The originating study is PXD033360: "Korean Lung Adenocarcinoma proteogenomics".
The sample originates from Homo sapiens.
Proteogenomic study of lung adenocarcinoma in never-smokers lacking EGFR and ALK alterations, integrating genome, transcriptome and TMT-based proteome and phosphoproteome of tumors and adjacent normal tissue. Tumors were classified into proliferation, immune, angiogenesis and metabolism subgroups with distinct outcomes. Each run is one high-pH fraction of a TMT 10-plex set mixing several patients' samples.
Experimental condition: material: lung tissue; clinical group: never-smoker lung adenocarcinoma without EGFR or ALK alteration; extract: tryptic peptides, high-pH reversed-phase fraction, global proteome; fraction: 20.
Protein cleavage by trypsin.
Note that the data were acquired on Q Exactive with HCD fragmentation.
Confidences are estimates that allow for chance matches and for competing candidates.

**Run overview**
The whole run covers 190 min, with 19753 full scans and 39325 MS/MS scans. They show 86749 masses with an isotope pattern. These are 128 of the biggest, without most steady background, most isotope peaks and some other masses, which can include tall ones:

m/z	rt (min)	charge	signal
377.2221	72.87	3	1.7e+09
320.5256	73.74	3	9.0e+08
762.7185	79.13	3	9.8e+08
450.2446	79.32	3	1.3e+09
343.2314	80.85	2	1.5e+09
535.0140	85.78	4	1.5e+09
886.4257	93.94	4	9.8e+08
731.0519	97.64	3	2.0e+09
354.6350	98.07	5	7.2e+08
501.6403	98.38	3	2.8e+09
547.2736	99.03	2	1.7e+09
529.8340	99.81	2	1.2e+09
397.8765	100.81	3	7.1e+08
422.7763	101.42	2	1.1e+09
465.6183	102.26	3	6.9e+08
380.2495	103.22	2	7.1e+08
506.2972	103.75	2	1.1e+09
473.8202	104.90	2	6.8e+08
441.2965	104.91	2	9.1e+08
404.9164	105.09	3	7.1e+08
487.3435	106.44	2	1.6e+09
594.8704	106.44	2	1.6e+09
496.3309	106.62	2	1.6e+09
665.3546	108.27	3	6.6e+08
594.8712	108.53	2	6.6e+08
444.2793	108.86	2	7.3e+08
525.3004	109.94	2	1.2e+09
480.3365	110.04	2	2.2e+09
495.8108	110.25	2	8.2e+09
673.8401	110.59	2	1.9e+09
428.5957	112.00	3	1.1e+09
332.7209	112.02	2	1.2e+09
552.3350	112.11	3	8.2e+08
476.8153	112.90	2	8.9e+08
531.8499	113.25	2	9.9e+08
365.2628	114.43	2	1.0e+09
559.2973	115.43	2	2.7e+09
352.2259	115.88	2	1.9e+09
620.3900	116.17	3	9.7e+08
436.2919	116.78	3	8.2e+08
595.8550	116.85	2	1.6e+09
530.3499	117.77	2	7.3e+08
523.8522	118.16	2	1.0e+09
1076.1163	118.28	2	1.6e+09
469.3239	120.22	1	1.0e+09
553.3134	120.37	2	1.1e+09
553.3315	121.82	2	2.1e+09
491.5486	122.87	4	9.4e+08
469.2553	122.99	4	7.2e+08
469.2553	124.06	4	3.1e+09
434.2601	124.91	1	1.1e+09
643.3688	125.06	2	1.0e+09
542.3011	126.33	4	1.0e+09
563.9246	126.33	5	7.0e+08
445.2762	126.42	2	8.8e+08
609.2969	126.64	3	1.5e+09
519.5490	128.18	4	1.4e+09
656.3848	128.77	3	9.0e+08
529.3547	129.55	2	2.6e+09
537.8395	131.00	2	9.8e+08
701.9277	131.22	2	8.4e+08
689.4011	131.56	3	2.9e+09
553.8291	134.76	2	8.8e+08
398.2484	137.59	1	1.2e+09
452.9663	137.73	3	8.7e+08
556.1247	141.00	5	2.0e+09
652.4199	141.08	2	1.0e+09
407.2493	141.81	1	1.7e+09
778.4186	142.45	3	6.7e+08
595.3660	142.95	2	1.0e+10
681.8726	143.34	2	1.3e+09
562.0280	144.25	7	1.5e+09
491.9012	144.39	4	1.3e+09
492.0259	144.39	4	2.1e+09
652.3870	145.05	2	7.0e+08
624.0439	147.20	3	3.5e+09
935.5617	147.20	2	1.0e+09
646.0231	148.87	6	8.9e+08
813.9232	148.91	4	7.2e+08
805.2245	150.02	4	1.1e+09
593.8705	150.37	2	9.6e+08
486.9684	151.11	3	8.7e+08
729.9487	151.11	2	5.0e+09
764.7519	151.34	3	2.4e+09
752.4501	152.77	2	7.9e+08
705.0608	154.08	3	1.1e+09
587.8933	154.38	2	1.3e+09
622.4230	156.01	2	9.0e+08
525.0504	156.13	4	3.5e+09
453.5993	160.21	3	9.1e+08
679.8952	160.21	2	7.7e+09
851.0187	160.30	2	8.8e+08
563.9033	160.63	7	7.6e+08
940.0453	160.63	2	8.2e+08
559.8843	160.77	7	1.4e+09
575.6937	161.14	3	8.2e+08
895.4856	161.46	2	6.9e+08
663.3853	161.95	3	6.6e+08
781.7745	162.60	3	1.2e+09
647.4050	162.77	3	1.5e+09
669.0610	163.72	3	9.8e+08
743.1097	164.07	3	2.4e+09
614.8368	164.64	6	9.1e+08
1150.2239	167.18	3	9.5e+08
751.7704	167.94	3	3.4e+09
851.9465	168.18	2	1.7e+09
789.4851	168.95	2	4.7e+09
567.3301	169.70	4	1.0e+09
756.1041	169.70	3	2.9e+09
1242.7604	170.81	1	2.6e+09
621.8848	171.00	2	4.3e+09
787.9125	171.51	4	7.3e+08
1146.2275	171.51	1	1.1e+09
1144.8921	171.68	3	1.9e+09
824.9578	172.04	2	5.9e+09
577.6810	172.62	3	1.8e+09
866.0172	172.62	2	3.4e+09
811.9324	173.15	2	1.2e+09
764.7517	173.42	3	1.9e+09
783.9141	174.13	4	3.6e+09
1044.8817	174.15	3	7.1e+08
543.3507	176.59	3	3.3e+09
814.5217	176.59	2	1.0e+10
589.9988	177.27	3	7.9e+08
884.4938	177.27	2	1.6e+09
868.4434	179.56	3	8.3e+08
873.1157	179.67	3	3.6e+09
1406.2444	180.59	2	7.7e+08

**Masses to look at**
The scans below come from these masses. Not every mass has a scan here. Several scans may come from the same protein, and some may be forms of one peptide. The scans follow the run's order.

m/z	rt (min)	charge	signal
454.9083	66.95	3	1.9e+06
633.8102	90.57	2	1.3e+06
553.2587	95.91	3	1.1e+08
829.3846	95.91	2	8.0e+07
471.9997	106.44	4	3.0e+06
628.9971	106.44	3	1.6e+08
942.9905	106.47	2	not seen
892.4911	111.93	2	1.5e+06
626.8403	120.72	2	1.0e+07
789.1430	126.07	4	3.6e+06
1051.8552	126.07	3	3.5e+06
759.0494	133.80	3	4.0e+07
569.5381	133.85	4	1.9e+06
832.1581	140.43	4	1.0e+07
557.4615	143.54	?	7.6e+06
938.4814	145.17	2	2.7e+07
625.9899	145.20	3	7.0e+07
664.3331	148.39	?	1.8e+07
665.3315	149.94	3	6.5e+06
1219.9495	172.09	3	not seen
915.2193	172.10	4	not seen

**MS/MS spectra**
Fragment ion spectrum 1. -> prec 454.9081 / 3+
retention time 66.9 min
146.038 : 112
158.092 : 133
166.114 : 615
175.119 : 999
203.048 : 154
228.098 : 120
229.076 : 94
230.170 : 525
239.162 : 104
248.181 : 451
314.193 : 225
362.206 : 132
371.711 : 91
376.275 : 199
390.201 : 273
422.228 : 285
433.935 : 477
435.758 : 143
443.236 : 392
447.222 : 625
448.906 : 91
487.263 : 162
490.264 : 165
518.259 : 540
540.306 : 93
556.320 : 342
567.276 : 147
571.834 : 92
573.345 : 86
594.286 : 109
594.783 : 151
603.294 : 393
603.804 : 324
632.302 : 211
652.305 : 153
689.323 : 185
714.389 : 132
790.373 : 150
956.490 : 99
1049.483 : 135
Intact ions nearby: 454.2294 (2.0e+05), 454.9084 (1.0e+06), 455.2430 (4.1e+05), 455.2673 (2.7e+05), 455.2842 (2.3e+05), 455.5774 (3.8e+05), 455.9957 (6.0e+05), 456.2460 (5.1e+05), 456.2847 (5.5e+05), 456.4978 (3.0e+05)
Top hit: (tmt)-C(cam)GANGTIERR (very strong)
Assigned peaks:
* 175.119 = y1
* 166.114 = y2²⁺
* 573.345 = y4
* 487.263 = y9²⁺
* 390.201 = b1
* 447.222 = b2
* 518.259 = b3
* 632.302 = b4
* 689.323 = b5
* 790.373 = b6
* 158.092 = y1-NH3
* 314.193 = y2-NH3
* 443.236 = y3-NH3
* 556.320 = y4-NH3
* 714.389 = y6-NH3
* 956.490 = y9-NH3
* 362.206 = a1
* 490.264 = a3
* 448.906 = parent-H2O³⁺
* 230.170 = tag ion

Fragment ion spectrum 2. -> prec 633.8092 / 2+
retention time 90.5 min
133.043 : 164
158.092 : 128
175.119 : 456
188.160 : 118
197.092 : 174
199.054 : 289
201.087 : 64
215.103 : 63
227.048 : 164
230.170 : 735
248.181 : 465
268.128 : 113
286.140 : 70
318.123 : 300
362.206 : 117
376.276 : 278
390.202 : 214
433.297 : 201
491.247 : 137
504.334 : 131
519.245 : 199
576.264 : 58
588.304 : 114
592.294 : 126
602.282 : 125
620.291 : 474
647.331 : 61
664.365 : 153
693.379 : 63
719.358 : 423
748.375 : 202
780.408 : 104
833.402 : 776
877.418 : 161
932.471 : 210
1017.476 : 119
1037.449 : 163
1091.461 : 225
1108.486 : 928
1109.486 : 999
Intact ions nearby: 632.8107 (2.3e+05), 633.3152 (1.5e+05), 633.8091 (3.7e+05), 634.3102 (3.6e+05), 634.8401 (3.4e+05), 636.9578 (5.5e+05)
Top hit: (tmt)-C(cam)ETVNVC(cam)R (very strong)
Assigned peaks:
* 175.119 = y1
* 647.331 = y5
* 748.375 = y6
* 877.418 = y7
* 390.202 = b1
* 519.245 = b2
* 620.291 = b3
* 719.358 = b4
* 833.402 = b5
* 932.471 = b6
* 158.092 = y1-NH3
* 318.123 = y2-NH3
* 602.282 = b3-H2O
* 362.206 = a1
* 491.247 = a2
* 592.294 = a3
* 133.043 = immonium C(cam)
* 230.170 = tag ion

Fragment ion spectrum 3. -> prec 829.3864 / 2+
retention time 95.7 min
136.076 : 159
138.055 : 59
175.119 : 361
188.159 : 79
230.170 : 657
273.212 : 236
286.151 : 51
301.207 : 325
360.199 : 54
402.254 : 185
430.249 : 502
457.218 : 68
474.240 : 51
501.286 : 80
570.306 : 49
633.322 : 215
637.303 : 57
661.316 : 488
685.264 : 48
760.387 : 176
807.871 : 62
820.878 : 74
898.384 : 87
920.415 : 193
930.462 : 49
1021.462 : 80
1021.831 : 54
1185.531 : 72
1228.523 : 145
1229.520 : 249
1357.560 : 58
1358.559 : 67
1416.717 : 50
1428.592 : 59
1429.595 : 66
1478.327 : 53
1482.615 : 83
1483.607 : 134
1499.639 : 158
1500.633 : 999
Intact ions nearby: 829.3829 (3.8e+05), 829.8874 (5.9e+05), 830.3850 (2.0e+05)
Top hit: (tmt)-AEAC(cam)VC(cam)TYNGQR (very strong)
Assigned peaks:
* 175.119 = y1
* 360.199 = y3
* 474.240 = y4
* 637.303 = y5
* 898.384 = y7
* 1228.523 = y10
* 1357.560 = y11
* 301.207 = b1
* 430.249 = b2
* 501.286 = b3
* 661.316 = b4
* 760.387 = b5
* 920.415 = b6
* 1021.462 = b7
* 286.151 = y2-NH3
* 457.218 = y4-NH3
* 273.212 = a1
* 402.254 = a2
* 633.322 = a4
* 820.878 = parent-NH3²⁺
* 136.076 = immonium Y
* 230.170 = tag ion
* 1358.559 = y11 M+1

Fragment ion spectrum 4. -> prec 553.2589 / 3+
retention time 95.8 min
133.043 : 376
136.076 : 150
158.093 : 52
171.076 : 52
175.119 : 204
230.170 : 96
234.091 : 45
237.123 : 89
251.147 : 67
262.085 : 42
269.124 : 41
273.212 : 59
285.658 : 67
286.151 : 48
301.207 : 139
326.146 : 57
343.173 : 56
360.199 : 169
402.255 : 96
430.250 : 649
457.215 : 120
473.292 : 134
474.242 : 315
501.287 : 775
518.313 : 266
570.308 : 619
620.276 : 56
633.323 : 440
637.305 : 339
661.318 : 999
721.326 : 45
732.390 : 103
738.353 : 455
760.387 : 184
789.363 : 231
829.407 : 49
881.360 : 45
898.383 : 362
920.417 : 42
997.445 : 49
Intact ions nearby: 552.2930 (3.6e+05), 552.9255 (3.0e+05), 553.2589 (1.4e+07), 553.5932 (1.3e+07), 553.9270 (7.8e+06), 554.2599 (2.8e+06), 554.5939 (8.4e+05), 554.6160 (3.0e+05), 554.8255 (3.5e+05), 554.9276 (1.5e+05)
The same neutral mass as scan 3, in a different charge state and at about the same time. Shared peaks include that scan's b4, b5, b6, y1, y3, y4, y5 and y7.
Top hit: (tmt)-AEAC(cam)VC(cam)TYNGQR (very strong)
Assigned peaks:
* 175.119 = y1
* 360.199 = y3
* 474.242 = y4
* 637.305 = y5
* 738.353 = y6
* 898.383 = y7
* 997.445 = y8
* 301.207 = b1
* 430.250 = b2
* 501.287 = b3
* 661.318 = b4
* 760.387 = b5
* 920.417 = b6
* 158.093 = y1-NH3
* 286.151 = y2-NH3
* 343.173 = y3-NH3
* 457.215 = y4-NH3
* 620.276 = y5-NH3
* 721.326 = y6-NH3
* 881.360 = y7-NH3
* 273.212 = a1
* 402.255 = a2
* 473.292 = a3
* 633.323 = a4
* 732.390 = a5
* 234.091 = C(cam)T-CO internal
* 262.085 = C(cam)T internal
* 133.043 = immonium C(cam)
* 136.076 = immonium Y
* 230.170 = tag ion

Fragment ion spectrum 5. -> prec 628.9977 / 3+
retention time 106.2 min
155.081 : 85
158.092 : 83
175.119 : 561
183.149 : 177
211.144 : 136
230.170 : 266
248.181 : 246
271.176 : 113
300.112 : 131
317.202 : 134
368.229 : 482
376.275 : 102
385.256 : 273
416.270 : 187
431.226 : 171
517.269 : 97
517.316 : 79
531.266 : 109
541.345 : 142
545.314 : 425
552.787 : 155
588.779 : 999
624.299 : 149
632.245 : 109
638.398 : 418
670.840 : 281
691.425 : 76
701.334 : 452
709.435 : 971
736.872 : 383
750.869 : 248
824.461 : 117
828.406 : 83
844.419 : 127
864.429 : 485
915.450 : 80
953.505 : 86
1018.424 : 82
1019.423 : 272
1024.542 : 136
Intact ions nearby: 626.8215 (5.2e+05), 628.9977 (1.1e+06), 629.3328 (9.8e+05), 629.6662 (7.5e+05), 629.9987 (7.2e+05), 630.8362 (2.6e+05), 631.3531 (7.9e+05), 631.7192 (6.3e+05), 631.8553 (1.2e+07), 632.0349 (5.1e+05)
Top hit: (tmt)-SVEC(cam)RAEDAPGVPLR (very strong)
Assigned peaks:
* 175.119 = y1
* 385.256 = y3
* 541.345 = y5
* 271.176 = y5²⁺
* 638.398 = y6
* 709.435 = y7
* 824.461 = y8
* 953.505 = y9
* 1024.542 = y10
* 670.840 = y12²⁺
* 317.202 = b1
* 416.270 = b2
* 545.314 = b3
* 431.226 = b5²⁺
* 531.266 = b7²⁺
* 588.779 = b8²⁺
* 624.299 = b9²⁺
* 701.334 = b11²⁺
* 750.869 = b12²⁺
* 158.092 = y1-NH3
* 368.229 = y3-NH3
* 844.419 = b5-NH3
* 915.450 = b6-NH3
* 517.316 = a3
* 155.081 = PG internal
* 183.149 = PL-CO internal
* 211.144 = PL internal
* 230.170 = tag ion

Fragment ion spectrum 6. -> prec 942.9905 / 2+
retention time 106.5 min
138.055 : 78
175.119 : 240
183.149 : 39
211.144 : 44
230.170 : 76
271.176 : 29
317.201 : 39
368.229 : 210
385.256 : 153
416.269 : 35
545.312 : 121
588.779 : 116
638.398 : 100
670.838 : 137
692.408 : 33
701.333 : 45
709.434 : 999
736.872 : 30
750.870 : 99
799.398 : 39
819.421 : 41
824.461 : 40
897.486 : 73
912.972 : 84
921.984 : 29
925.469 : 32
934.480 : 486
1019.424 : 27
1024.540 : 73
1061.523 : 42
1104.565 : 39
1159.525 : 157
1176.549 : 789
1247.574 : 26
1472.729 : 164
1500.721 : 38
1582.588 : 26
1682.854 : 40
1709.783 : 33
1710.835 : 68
The same neutral mass as scan 5, in a different charge state and at about the same time. Shared peaks include that scan's b12²⁺, y1, y3, y6, y7, y8, y10 and y12²⁺.
Top hit: (tmt)-SVEC(cam)RAEDAPGVPLR (very strong)
Assigned peaks:
* 175.119 = y1
* 385.256 = y3
* 638.398 = y6
* 709.434 = y7
* 824.461 = y8
* 1024.540 = y10
* 670.838 = y12²⁺
* 317.201 = b1
* 416.269 = b2
* 545.312 = b3
* 1061.523 = b7
* 1176.549 = b8
* 588.779 = b8²⁺
* 701.333 = b11²⁺
* 1500.721 = b12
* 750.870 = b12²⁺
* 799.398 = b13²⁺
* 271.176 = y2-NH3
* 368.229 = y3-NH3
* 692.408 = y7-NH3
* 1159.525 = b8-NH3
* 1472.729 = a12
* 934.480 = parent-NH3²⁺
* 183.149 = PL-CO internal
* 211.144 = PL internal
* 230.170 = tag ion

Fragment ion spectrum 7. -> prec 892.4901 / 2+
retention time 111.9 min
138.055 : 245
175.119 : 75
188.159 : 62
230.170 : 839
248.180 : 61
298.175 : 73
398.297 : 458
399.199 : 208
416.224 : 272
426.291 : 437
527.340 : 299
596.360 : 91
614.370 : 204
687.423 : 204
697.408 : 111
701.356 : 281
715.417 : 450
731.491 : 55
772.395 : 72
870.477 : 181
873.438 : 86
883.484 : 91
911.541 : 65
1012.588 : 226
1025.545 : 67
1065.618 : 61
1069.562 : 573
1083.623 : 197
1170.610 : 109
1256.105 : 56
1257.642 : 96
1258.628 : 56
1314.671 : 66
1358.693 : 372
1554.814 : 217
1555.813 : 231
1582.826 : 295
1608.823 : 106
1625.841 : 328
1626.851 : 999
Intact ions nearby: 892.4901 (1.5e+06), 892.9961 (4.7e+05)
Top hit: (tmt)-PVTSTPVTAPSTPSGR (very strong)
Assigned peaks:
* 175.119 = y1
* 416.224 = y4
* 701.356 = y7
* 772.395 = y8
* 873.438 = y9
* 1069.562 = y11
* 1170.610 = y12
* 1257.642 = y13
* 1358.693 = y14
* 426.291 = b2
* 527.340 = b3
* 614.370 = b4
* 715.417 = b5
* 911.541 = b7
* 1012.588 = b8
* 1083.623 = b9
* 399.199 = y4-NH3
* 596.360 = b4-H2O
* 697.408 = b5-H2O
* 1065.618 = b9-H2O
* 398.297 = a2
* 687.423 = a5
* 883.484 = parent-H2O²⁺
* 298.175 = TPV internal
* 230.170 = tag ion

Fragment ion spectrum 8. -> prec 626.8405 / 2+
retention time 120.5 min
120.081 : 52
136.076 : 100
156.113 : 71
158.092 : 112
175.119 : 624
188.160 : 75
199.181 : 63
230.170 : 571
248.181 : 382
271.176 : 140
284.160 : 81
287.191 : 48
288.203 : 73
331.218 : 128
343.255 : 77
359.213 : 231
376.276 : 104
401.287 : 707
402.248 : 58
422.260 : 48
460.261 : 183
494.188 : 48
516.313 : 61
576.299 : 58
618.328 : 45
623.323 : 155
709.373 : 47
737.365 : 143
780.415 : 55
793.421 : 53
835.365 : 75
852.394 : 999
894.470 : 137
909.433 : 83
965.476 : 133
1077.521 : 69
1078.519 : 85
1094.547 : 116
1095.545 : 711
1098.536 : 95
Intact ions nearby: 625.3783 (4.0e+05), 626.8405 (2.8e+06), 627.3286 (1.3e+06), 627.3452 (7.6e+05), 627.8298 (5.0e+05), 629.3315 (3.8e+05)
Top hit: (tmt)-ETYNN(deam)IIR (very strong)
Assigned peaks:
* 175.119 = y1
* 288.203 = y2
* 401.287 = y3
* 516.313 = y4
* 793.421 = y6
* 894.470 = y7
* 359.213 = b1
* 460.261 = b2
* 623.323 = b3
* 737.365 = b4
* 852.394 = b5
* 965.476 = b6
* 158.092 = y1-NH3
* 271.176 = y2-NH3
* 835.365 = b5-NH3
* 331.218 = a1
* 709.373 = a4
* 618.328 = parent-NH3²⁺
* 494.188 = TYNN(deam) internal
* 136.076 = immonium Y
* 230.170 = tag ion

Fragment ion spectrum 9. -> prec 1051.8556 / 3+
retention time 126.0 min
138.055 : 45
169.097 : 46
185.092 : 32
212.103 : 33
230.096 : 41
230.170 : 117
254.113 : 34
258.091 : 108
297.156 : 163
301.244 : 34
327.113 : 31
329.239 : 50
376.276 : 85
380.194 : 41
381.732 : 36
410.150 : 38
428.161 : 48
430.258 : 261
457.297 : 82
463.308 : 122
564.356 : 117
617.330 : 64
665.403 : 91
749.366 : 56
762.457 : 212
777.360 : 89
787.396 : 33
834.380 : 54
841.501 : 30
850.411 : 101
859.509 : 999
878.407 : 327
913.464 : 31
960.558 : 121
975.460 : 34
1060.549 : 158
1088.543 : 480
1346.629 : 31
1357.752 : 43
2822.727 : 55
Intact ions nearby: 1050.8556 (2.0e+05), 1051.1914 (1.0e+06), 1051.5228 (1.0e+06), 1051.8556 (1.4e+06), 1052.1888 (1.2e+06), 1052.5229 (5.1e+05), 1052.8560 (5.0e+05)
Top hit: (tmt)-VQC(cam)C(cam)TPLPC(cam)STSSSPAQTTPPTTSK(tmt) selected as M+2 (very strong)
Assigned peaks:
* 376.276 = y1
* 463.308 = y2
* 564.356 = y3
* 665.403 = y4
* 762.457 = y5
* 381.732 = y5²⁺
* 859.509 = y6
* 430.258 = y6²⁺
* 960.558 = y7
* 1357.752 = y11
* 329.239 = b1
* 457.297 = b2
* 617.330 = b3
* 777.360 = b4
* 878.407 = b5
* 975.460 = b6
* 1088.543 = b7
* 841.501 = y6-H2O
* 301.244 = a1
* 749.366 = a4
* 850.411 = a5
* 1060.549 = a7
* 169.097 = PA internal
* 185.092 = SP internal
* 230.096 = PC(cam)-CO internal
* 258.091 = PC(cam) internal
* 297.156 = PAQ internal
* 230.170 = tag ion

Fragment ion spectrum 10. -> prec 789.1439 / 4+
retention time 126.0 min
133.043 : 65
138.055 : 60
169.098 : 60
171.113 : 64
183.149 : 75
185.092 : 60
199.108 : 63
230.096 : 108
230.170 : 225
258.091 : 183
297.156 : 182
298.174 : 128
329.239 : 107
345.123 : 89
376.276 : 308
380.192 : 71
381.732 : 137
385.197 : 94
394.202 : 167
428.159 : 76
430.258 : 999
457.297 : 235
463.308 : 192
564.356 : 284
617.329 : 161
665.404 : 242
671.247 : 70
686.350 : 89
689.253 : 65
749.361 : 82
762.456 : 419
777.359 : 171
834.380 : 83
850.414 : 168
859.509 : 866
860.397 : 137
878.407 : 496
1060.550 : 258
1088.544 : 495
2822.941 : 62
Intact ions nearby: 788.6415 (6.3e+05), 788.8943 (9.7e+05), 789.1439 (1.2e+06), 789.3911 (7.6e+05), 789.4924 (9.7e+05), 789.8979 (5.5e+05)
Top hit: (tmt)-VQC(cam)C(cam)TPLPC(cam)STSSSPAQTTPPTTSK(tmt) selected as M+2 (very strong)
Assigned peaks:
* 376.276 = y1
* 463.308 = y2
* 564.356 = y3
* 665.404 = y4
* 762.456 = y5
* 381.732 = y5²⁺
* 859.509 = y6
* 430.258 = y6²⁺
* 329.239 = b1
* 457.297 = b2
* 617.329 = b3
* 777.359 = b4
* 878.407 = b5
* 1088.544 = b7
* 860.397 = b5-H2O
* 749.361 = a4
* 850.414 = a5
* 1060.550 = a7
* 169.098 = PA internal
* 171.113 = TP-CO internal
* 185.092 = SP internal
* 199.108 = TP internal
* 230.096 = PC(cam)-CO internal
* 258.091 = PC(cam) internal
* 297.156 = PAQ internal
* 345.123 = PC(cam)S internal
* 133.043 = immonium C(cam)
* 230.170 = tag ion

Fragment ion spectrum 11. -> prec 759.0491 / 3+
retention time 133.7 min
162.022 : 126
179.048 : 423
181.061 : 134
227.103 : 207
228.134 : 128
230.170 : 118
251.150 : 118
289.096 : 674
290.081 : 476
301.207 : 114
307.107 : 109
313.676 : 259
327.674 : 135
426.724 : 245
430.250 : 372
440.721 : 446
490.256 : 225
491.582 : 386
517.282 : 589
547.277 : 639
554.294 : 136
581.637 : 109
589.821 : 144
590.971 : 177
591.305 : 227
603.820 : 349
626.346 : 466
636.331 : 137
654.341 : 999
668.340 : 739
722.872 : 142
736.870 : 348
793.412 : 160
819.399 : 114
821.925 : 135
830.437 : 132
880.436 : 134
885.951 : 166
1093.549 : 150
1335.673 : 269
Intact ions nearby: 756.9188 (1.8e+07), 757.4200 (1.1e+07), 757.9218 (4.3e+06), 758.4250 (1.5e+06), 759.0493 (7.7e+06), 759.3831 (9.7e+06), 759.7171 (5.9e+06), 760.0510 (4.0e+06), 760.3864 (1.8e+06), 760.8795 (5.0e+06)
Top hit: (tmt)-AESHPEVNIEHLGQVVQC(cam) (very strong)
Assigned peaks:
* 179.048 = y1
* 307.107 = y2
* 301.207 = b1
* 430.250 = b2
* 517.282 = b3
* 654.341 = b4
* 327.674 = b4²⁺
* 880.436 = b6
* 440.721 = b6²⁺
* 490.256 = b7²⁺
* 1093.549 = b8
* 547.277 = b8²⁺
* 603.820 = b9²⁺
* 1335.673 = b10
* 668.340 = b10²⁺
* 736.870 = b11²⁺
* 793.412 = b12²⁺
* 821.925 = b13²⁺
* 885.951 = b14²⁺
* 289.096 = y2-H2O
* 290.081 = y2-NH3
* 636.331 = b4-H2O
* 626.346 = a4
* 227.103 = PE internal
* 228.134 = NI internal
* 251.150 = HL internal
* 230.170 = tag ion

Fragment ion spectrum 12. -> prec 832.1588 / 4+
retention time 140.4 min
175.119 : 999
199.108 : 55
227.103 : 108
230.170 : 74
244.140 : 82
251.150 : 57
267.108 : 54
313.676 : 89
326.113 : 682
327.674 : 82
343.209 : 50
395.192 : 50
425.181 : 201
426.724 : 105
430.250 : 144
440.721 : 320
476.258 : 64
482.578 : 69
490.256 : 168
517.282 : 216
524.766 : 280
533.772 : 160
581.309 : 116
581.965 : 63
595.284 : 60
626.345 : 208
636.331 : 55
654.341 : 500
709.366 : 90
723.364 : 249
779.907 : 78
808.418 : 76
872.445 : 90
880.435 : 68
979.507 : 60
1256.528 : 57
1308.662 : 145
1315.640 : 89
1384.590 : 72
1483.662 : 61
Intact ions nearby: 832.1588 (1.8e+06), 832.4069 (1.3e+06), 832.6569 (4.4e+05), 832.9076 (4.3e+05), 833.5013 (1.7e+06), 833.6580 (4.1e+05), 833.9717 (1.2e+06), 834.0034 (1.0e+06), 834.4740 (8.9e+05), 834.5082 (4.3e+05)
Top hit: (tmt)-AESHPEVSIEHLGQVVQC(cam)SREEGLVC(triox)R (strong)
Assigned peaks:
* 175.119 = y1
* 326.113 = y2
* 425.181 = y3
* 595.284 = y5
* 1256.528 = y10
* 1384.590 = y11
* 1483.662 = y12
* 430.250 = b2
* 517.282 = b3
* 654.341 = b4
* 327.674 = b4²⁺
* 880.435 = b6
* 440.721 = b6²⁺
* 979.507 = b7
* 490.256 = b7²⁺
* 533.772 = b8²⁺
* 1308.662 = b10
* 723.364 = b11²⁺
* 482.578 = b11³⁺
* 779.907 = b12²⁺
* 808.418 = b13²⁺
* 872.445 = b14²⁺
* 581.965 = b14³⁺
* 636.331 = b4-H2O
* 524.766 = b8-H2O²⁺
* 581.309 = b9-H2O²⁺
* 626.345 = a4
* 199.108 = PE-CO internal
* 227.103 = PE internal
* 244.140 = SR internal
* 251.150 = HL internal
* 267.108 = EH internal
* 230.170 = tag ion

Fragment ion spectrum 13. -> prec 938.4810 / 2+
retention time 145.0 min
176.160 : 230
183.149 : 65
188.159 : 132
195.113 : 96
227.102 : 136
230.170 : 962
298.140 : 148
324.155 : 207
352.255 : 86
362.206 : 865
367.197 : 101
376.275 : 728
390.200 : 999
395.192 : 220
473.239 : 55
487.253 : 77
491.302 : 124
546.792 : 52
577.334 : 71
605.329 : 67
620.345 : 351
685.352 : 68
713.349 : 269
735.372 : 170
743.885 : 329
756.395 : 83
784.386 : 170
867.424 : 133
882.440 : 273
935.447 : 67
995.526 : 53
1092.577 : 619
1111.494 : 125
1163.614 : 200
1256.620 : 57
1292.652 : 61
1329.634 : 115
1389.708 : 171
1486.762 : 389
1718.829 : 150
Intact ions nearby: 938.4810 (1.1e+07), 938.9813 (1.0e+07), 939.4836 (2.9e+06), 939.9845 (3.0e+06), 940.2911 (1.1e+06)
Top hit: (tmt)-C(cam)PPEAPIFDEDK(tmt) (very strong)
Assigned peaks:
* 376.275 = y1
* 491.302 = y2
* 620.345 = y3
* 735.372 = y4
* 882.440 = y5
* 995.526 = y6
* 1092.577 = y7
* 546.792 = y7²⁺
* 1163.614 = y8
* 1292.652 = y9
* 1389.708 = y10
* 1486.762 = y11
* 743.885 = y11²⁺
* 390.200 = b1
* 487.253 = b2
* 713.349 = b4
* 784.386 = b5
* 1256.620 = b9
* 362.206 = a1
* 685.352 = a4
* 756.395 = a5
* 195.113 = PP internal
* 227.102 = PE internal
* 298.140 = PEA internal
* 324.155 = PPE internal
* 395.192 = PPEA internal
* 473.239 = PIFD internal
* 605.329 = PPEAPI internal
* 230.170 = tag ion

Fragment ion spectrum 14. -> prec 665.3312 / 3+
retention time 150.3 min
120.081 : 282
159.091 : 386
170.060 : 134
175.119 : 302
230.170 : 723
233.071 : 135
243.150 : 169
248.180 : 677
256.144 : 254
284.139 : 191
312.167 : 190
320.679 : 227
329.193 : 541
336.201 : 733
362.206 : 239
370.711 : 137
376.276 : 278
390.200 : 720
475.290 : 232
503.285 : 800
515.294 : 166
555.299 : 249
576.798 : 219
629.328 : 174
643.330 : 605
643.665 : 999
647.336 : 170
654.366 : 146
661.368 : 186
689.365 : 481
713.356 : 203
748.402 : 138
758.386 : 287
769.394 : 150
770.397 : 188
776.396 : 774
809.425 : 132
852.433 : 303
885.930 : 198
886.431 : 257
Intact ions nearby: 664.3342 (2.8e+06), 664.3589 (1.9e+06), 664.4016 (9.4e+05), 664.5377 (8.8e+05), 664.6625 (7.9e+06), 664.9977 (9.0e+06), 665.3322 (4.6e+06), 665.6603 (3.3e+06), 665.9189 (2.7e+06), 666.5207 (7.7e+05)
Top hit: (tmt)-C(cam)LWSPWM(ox)DVSRPGR selected as M+2 (moderate); else (tmt)-C(cam)LWSP(ox)WMDVSRPGR selected as M+2 (very weak); else (tmt)-C(cam)LWSPW(ox)MDVSRPGR selected as M+2 (very weak)
Assigned peaks (first sequence):
* 175.119 = y1
* 329.193 = y3
* 243.150 = y4²⁺
* 336.201 = y6²⁺
* 390.200 = b1
* 503.285 = b2
* 689.365 = b3
* 776.396 = b4
* 312.167 = y3-NH3
* 555.299 = y5-NH3
* 654.366 = y6-NH3
* 769.394 = y7-NH3
* 758.386 = b4-H2O
* 362.206 = a1
* 475.290 = a2
* 661.368 = a3
* 748.402 = a4
* 643.330 = parent-CH4SO³⁺
* 256.144 = PW-CO internal
* 284.139 = PW internal
* 159.091 = immonium W
* 230.170 = tag ion
* 643.665 = parent-CH4SO³⁺ M+1
* 770.397 = y7-NH3 M+1

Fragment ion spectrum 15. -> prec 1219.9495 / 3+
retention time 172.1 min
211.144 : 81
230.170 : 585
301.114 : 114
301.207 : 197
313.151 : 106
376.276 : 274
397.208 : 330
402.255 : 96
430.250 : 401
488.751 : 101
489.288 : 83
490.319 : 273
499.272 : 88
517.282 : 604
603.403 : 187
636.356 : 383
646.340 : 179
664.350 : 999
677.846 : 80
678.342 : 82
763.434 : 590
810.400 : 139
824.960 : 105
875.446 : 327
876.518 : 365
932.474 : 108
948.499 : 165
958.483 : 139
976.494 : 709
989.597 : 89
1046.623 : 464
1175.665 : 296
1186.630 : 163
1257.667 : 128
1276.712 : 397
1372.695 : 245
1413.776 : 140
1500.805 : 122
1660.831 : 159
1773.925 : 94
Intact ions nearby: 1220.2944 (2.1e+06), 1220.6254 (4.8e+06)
Top hit: (tmt)-AESFPNTPLADLGQDVIC(cam)SHTEGLIC(cam)LNK(tmt) (strong)
Assigned peaks:
* 376.276 = y1
* 490.319 = y2
* 603.403 = y3
* 763.434 = y4
* 876.518 = y5
* 989.597 = y6
* 1046.623 = y7
* 1175.665 = y8
* 1276.712 = y9
* 1413.776 = y10
* 1500.805 = y11
* 1660.831 = y12
* 1773.925 = y13
* 301.207 = b1
* 430.250 = b2
* 517.282 = b3
* 664.350 = b4
* 875.446 = b6
* 976.494 = b7
* 1186.630 = b9
* 1257.667 = b10
* 1372.695 = b11
* 499.272 = b3-H2O
* 646.340 = b4-H2O
* 958.483 = b7-H2O
* 402.255 = a2
* 489.288 = a3
* 636.356 = a4
* 948.499 = a7
* 211.144 = PL internal
* 301.114 = GQD internal
* 313.151 = PNT internal
* 397.208 = PLAD internal
* 230.170 = tag ion

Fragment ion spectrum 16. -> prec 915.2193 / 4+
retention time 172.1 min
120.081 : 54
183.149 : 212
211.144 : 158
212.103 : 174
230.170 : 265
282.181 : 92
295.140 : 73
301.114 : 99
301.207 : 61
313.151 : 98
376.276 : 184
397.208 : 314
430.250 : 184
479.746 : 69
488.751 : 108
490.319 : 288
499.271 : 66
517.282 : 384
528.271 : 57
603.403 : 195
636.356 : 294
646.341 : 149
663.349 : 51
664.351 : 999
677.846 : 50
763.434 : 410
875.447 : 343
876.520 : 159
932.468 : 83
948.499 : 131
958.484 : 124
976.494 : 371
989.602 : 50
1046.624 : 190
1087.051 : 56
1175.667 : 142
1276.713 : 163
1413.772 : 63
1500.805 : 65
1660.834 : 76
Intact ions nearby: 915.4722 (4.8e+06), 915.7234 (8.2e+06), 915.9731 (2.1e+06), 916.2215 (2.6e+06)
The same neutral mass as scan 15, in a different charge state and at about the same time. The peaks in common include that scan's y5, y6, y7, y8, y9, y10, y11 and y12.
Top hit: (tmt)-AESFPNTPLADLGQDVIC(cam)SHTEGLIC(cam)LNK(tmt) (very strong)
Assigned peaks:
* 376.276 = y1
* 490.319 = y2
* 603.403 = y3
* 763.434 = y4
* 876.520 = y5
* 989.602 = y6
* 1046.624 = y7
* 1175.667 = y8
* 1276.713 = y9
* 1413.772 = y10
* 1500.805 = y11
* 1660.834 = y12
* 663.349 = y15³⁺
* 1087.051 = y17²⁺
* 301.207 = b1
* 430.250 = b2
* 517.282 = b3
* 664.351 = b4
* 875.447 = b6
* 976.494 = b7
* 499.271 = b3-H2O
* 646.341 = b4-H2O
* 958.484 = b7-H2O
* 636.356 = a4
* 948.499 = a7
* 183.149 = PL-CO internal
* 211.144 = PL internal
* 212.103 = PN internal
* 282.181 = PLA internal
* 295.140 = PNT-H2O internal
* 301.114 = GQD internal
* 313.151 = PNT internal
* 397.208 = PLAD internal
* 120.081 = immonium F
* 230.170 = tag ion

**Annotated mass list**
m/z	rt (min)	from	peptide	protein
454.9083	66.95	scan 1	(tmt)-C(cam)GANGTIERR	MUC5AC
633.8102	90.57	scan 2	(tmt)-C(cam)ETVNVC(cam)R	MUC5AC
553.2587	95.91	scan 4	(tmt)-AEAC(cam)VC(cam)TYNGQR	MUC5AC
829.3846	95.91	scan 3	(tmt)-AEAC(cam)VC(cam)TYNGQR	MUC5AC
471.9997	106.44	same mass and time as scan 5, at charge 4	(tmt)-SVEC(cam)RAEDAPGVPLR	MUC5AC
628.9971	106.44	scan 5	(tmt)-SVEC(cam)RAEDAPGVPLR	MUC5AC
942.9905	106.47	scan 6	(tmt)-SVEC(cam)RAEDAPGVPLR	MUC5AC
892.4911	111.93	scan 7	(tmt)-PVTSTPVTAPSTPSGR	MUC5AC
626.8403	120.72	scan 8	(tmt)-ETYNN(deam)IIR	MUC5AC
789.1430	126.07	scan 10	(tmt)-VQC(cam)C(cam)TPLPC(cam)STSSSPAQTTPPTTSK(tmt) selected as M+2	MUC5AC
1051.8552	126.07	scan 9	(tmt)-VQC(cam)C(cam)TPLPC(cam)STSSSPAQTTPPTTSK(tmt) selected as M+2	MUC5AC
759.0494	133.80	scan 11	(tmt)-AESHPEVNIEHLGQVVQC(cam)	MUC5AC
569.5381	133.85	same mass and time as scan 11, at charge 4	(tmt)-AESHPEVNIEHLGQVVQC(cam)	MUC5AC
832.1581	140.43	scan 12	(tmt)-AESHPEVSIEHLGQVVQC(cam)SREEGLVC(triox)R	MUC5AC
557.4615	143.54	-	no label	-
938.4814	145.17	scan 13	(tmt)-C(cam)PPEAPIFDEDK(tmt)	MUC5AC
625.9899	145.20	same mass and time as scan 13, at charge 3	(tmt)-C(cam)PPEAPIFDEDK(tmt)	MUC5AC
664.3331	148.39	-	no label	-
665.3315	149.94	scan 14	(tmt)-C(cam)LWSPWM(ox)DVSRPGR selected as M+2 (site uncertain)	MUC5AC
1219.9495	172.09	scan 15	(tmt)-AESFPNTPLADLGQDVIC(cam)SHTEGLIC(cam)LNK(tmt)	MUC5AC
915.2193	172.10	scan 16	(tmt)-AESFPNTPLADLGQDVIC(cam)SHTEGLIC(cam)LNK(tmt)	MUC5AC

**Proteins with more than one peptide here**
- Scans 1, 2, 3, 4, 5, 6, 7, 8, 9, 10, 11, 12, 13, 14, 15 and 16: 12 peptides of Mucin-5AC (MUC5AC, P98088). These scans cover residues 1210-1221, 1272-1283, 1305-1314, 1387-1400, 1426-1440, 1473-1497, 1626-1654, 1671-1678, 1768-1775, 2221-2236, 3273-3299 and 4678-4695 of its 5654 residues.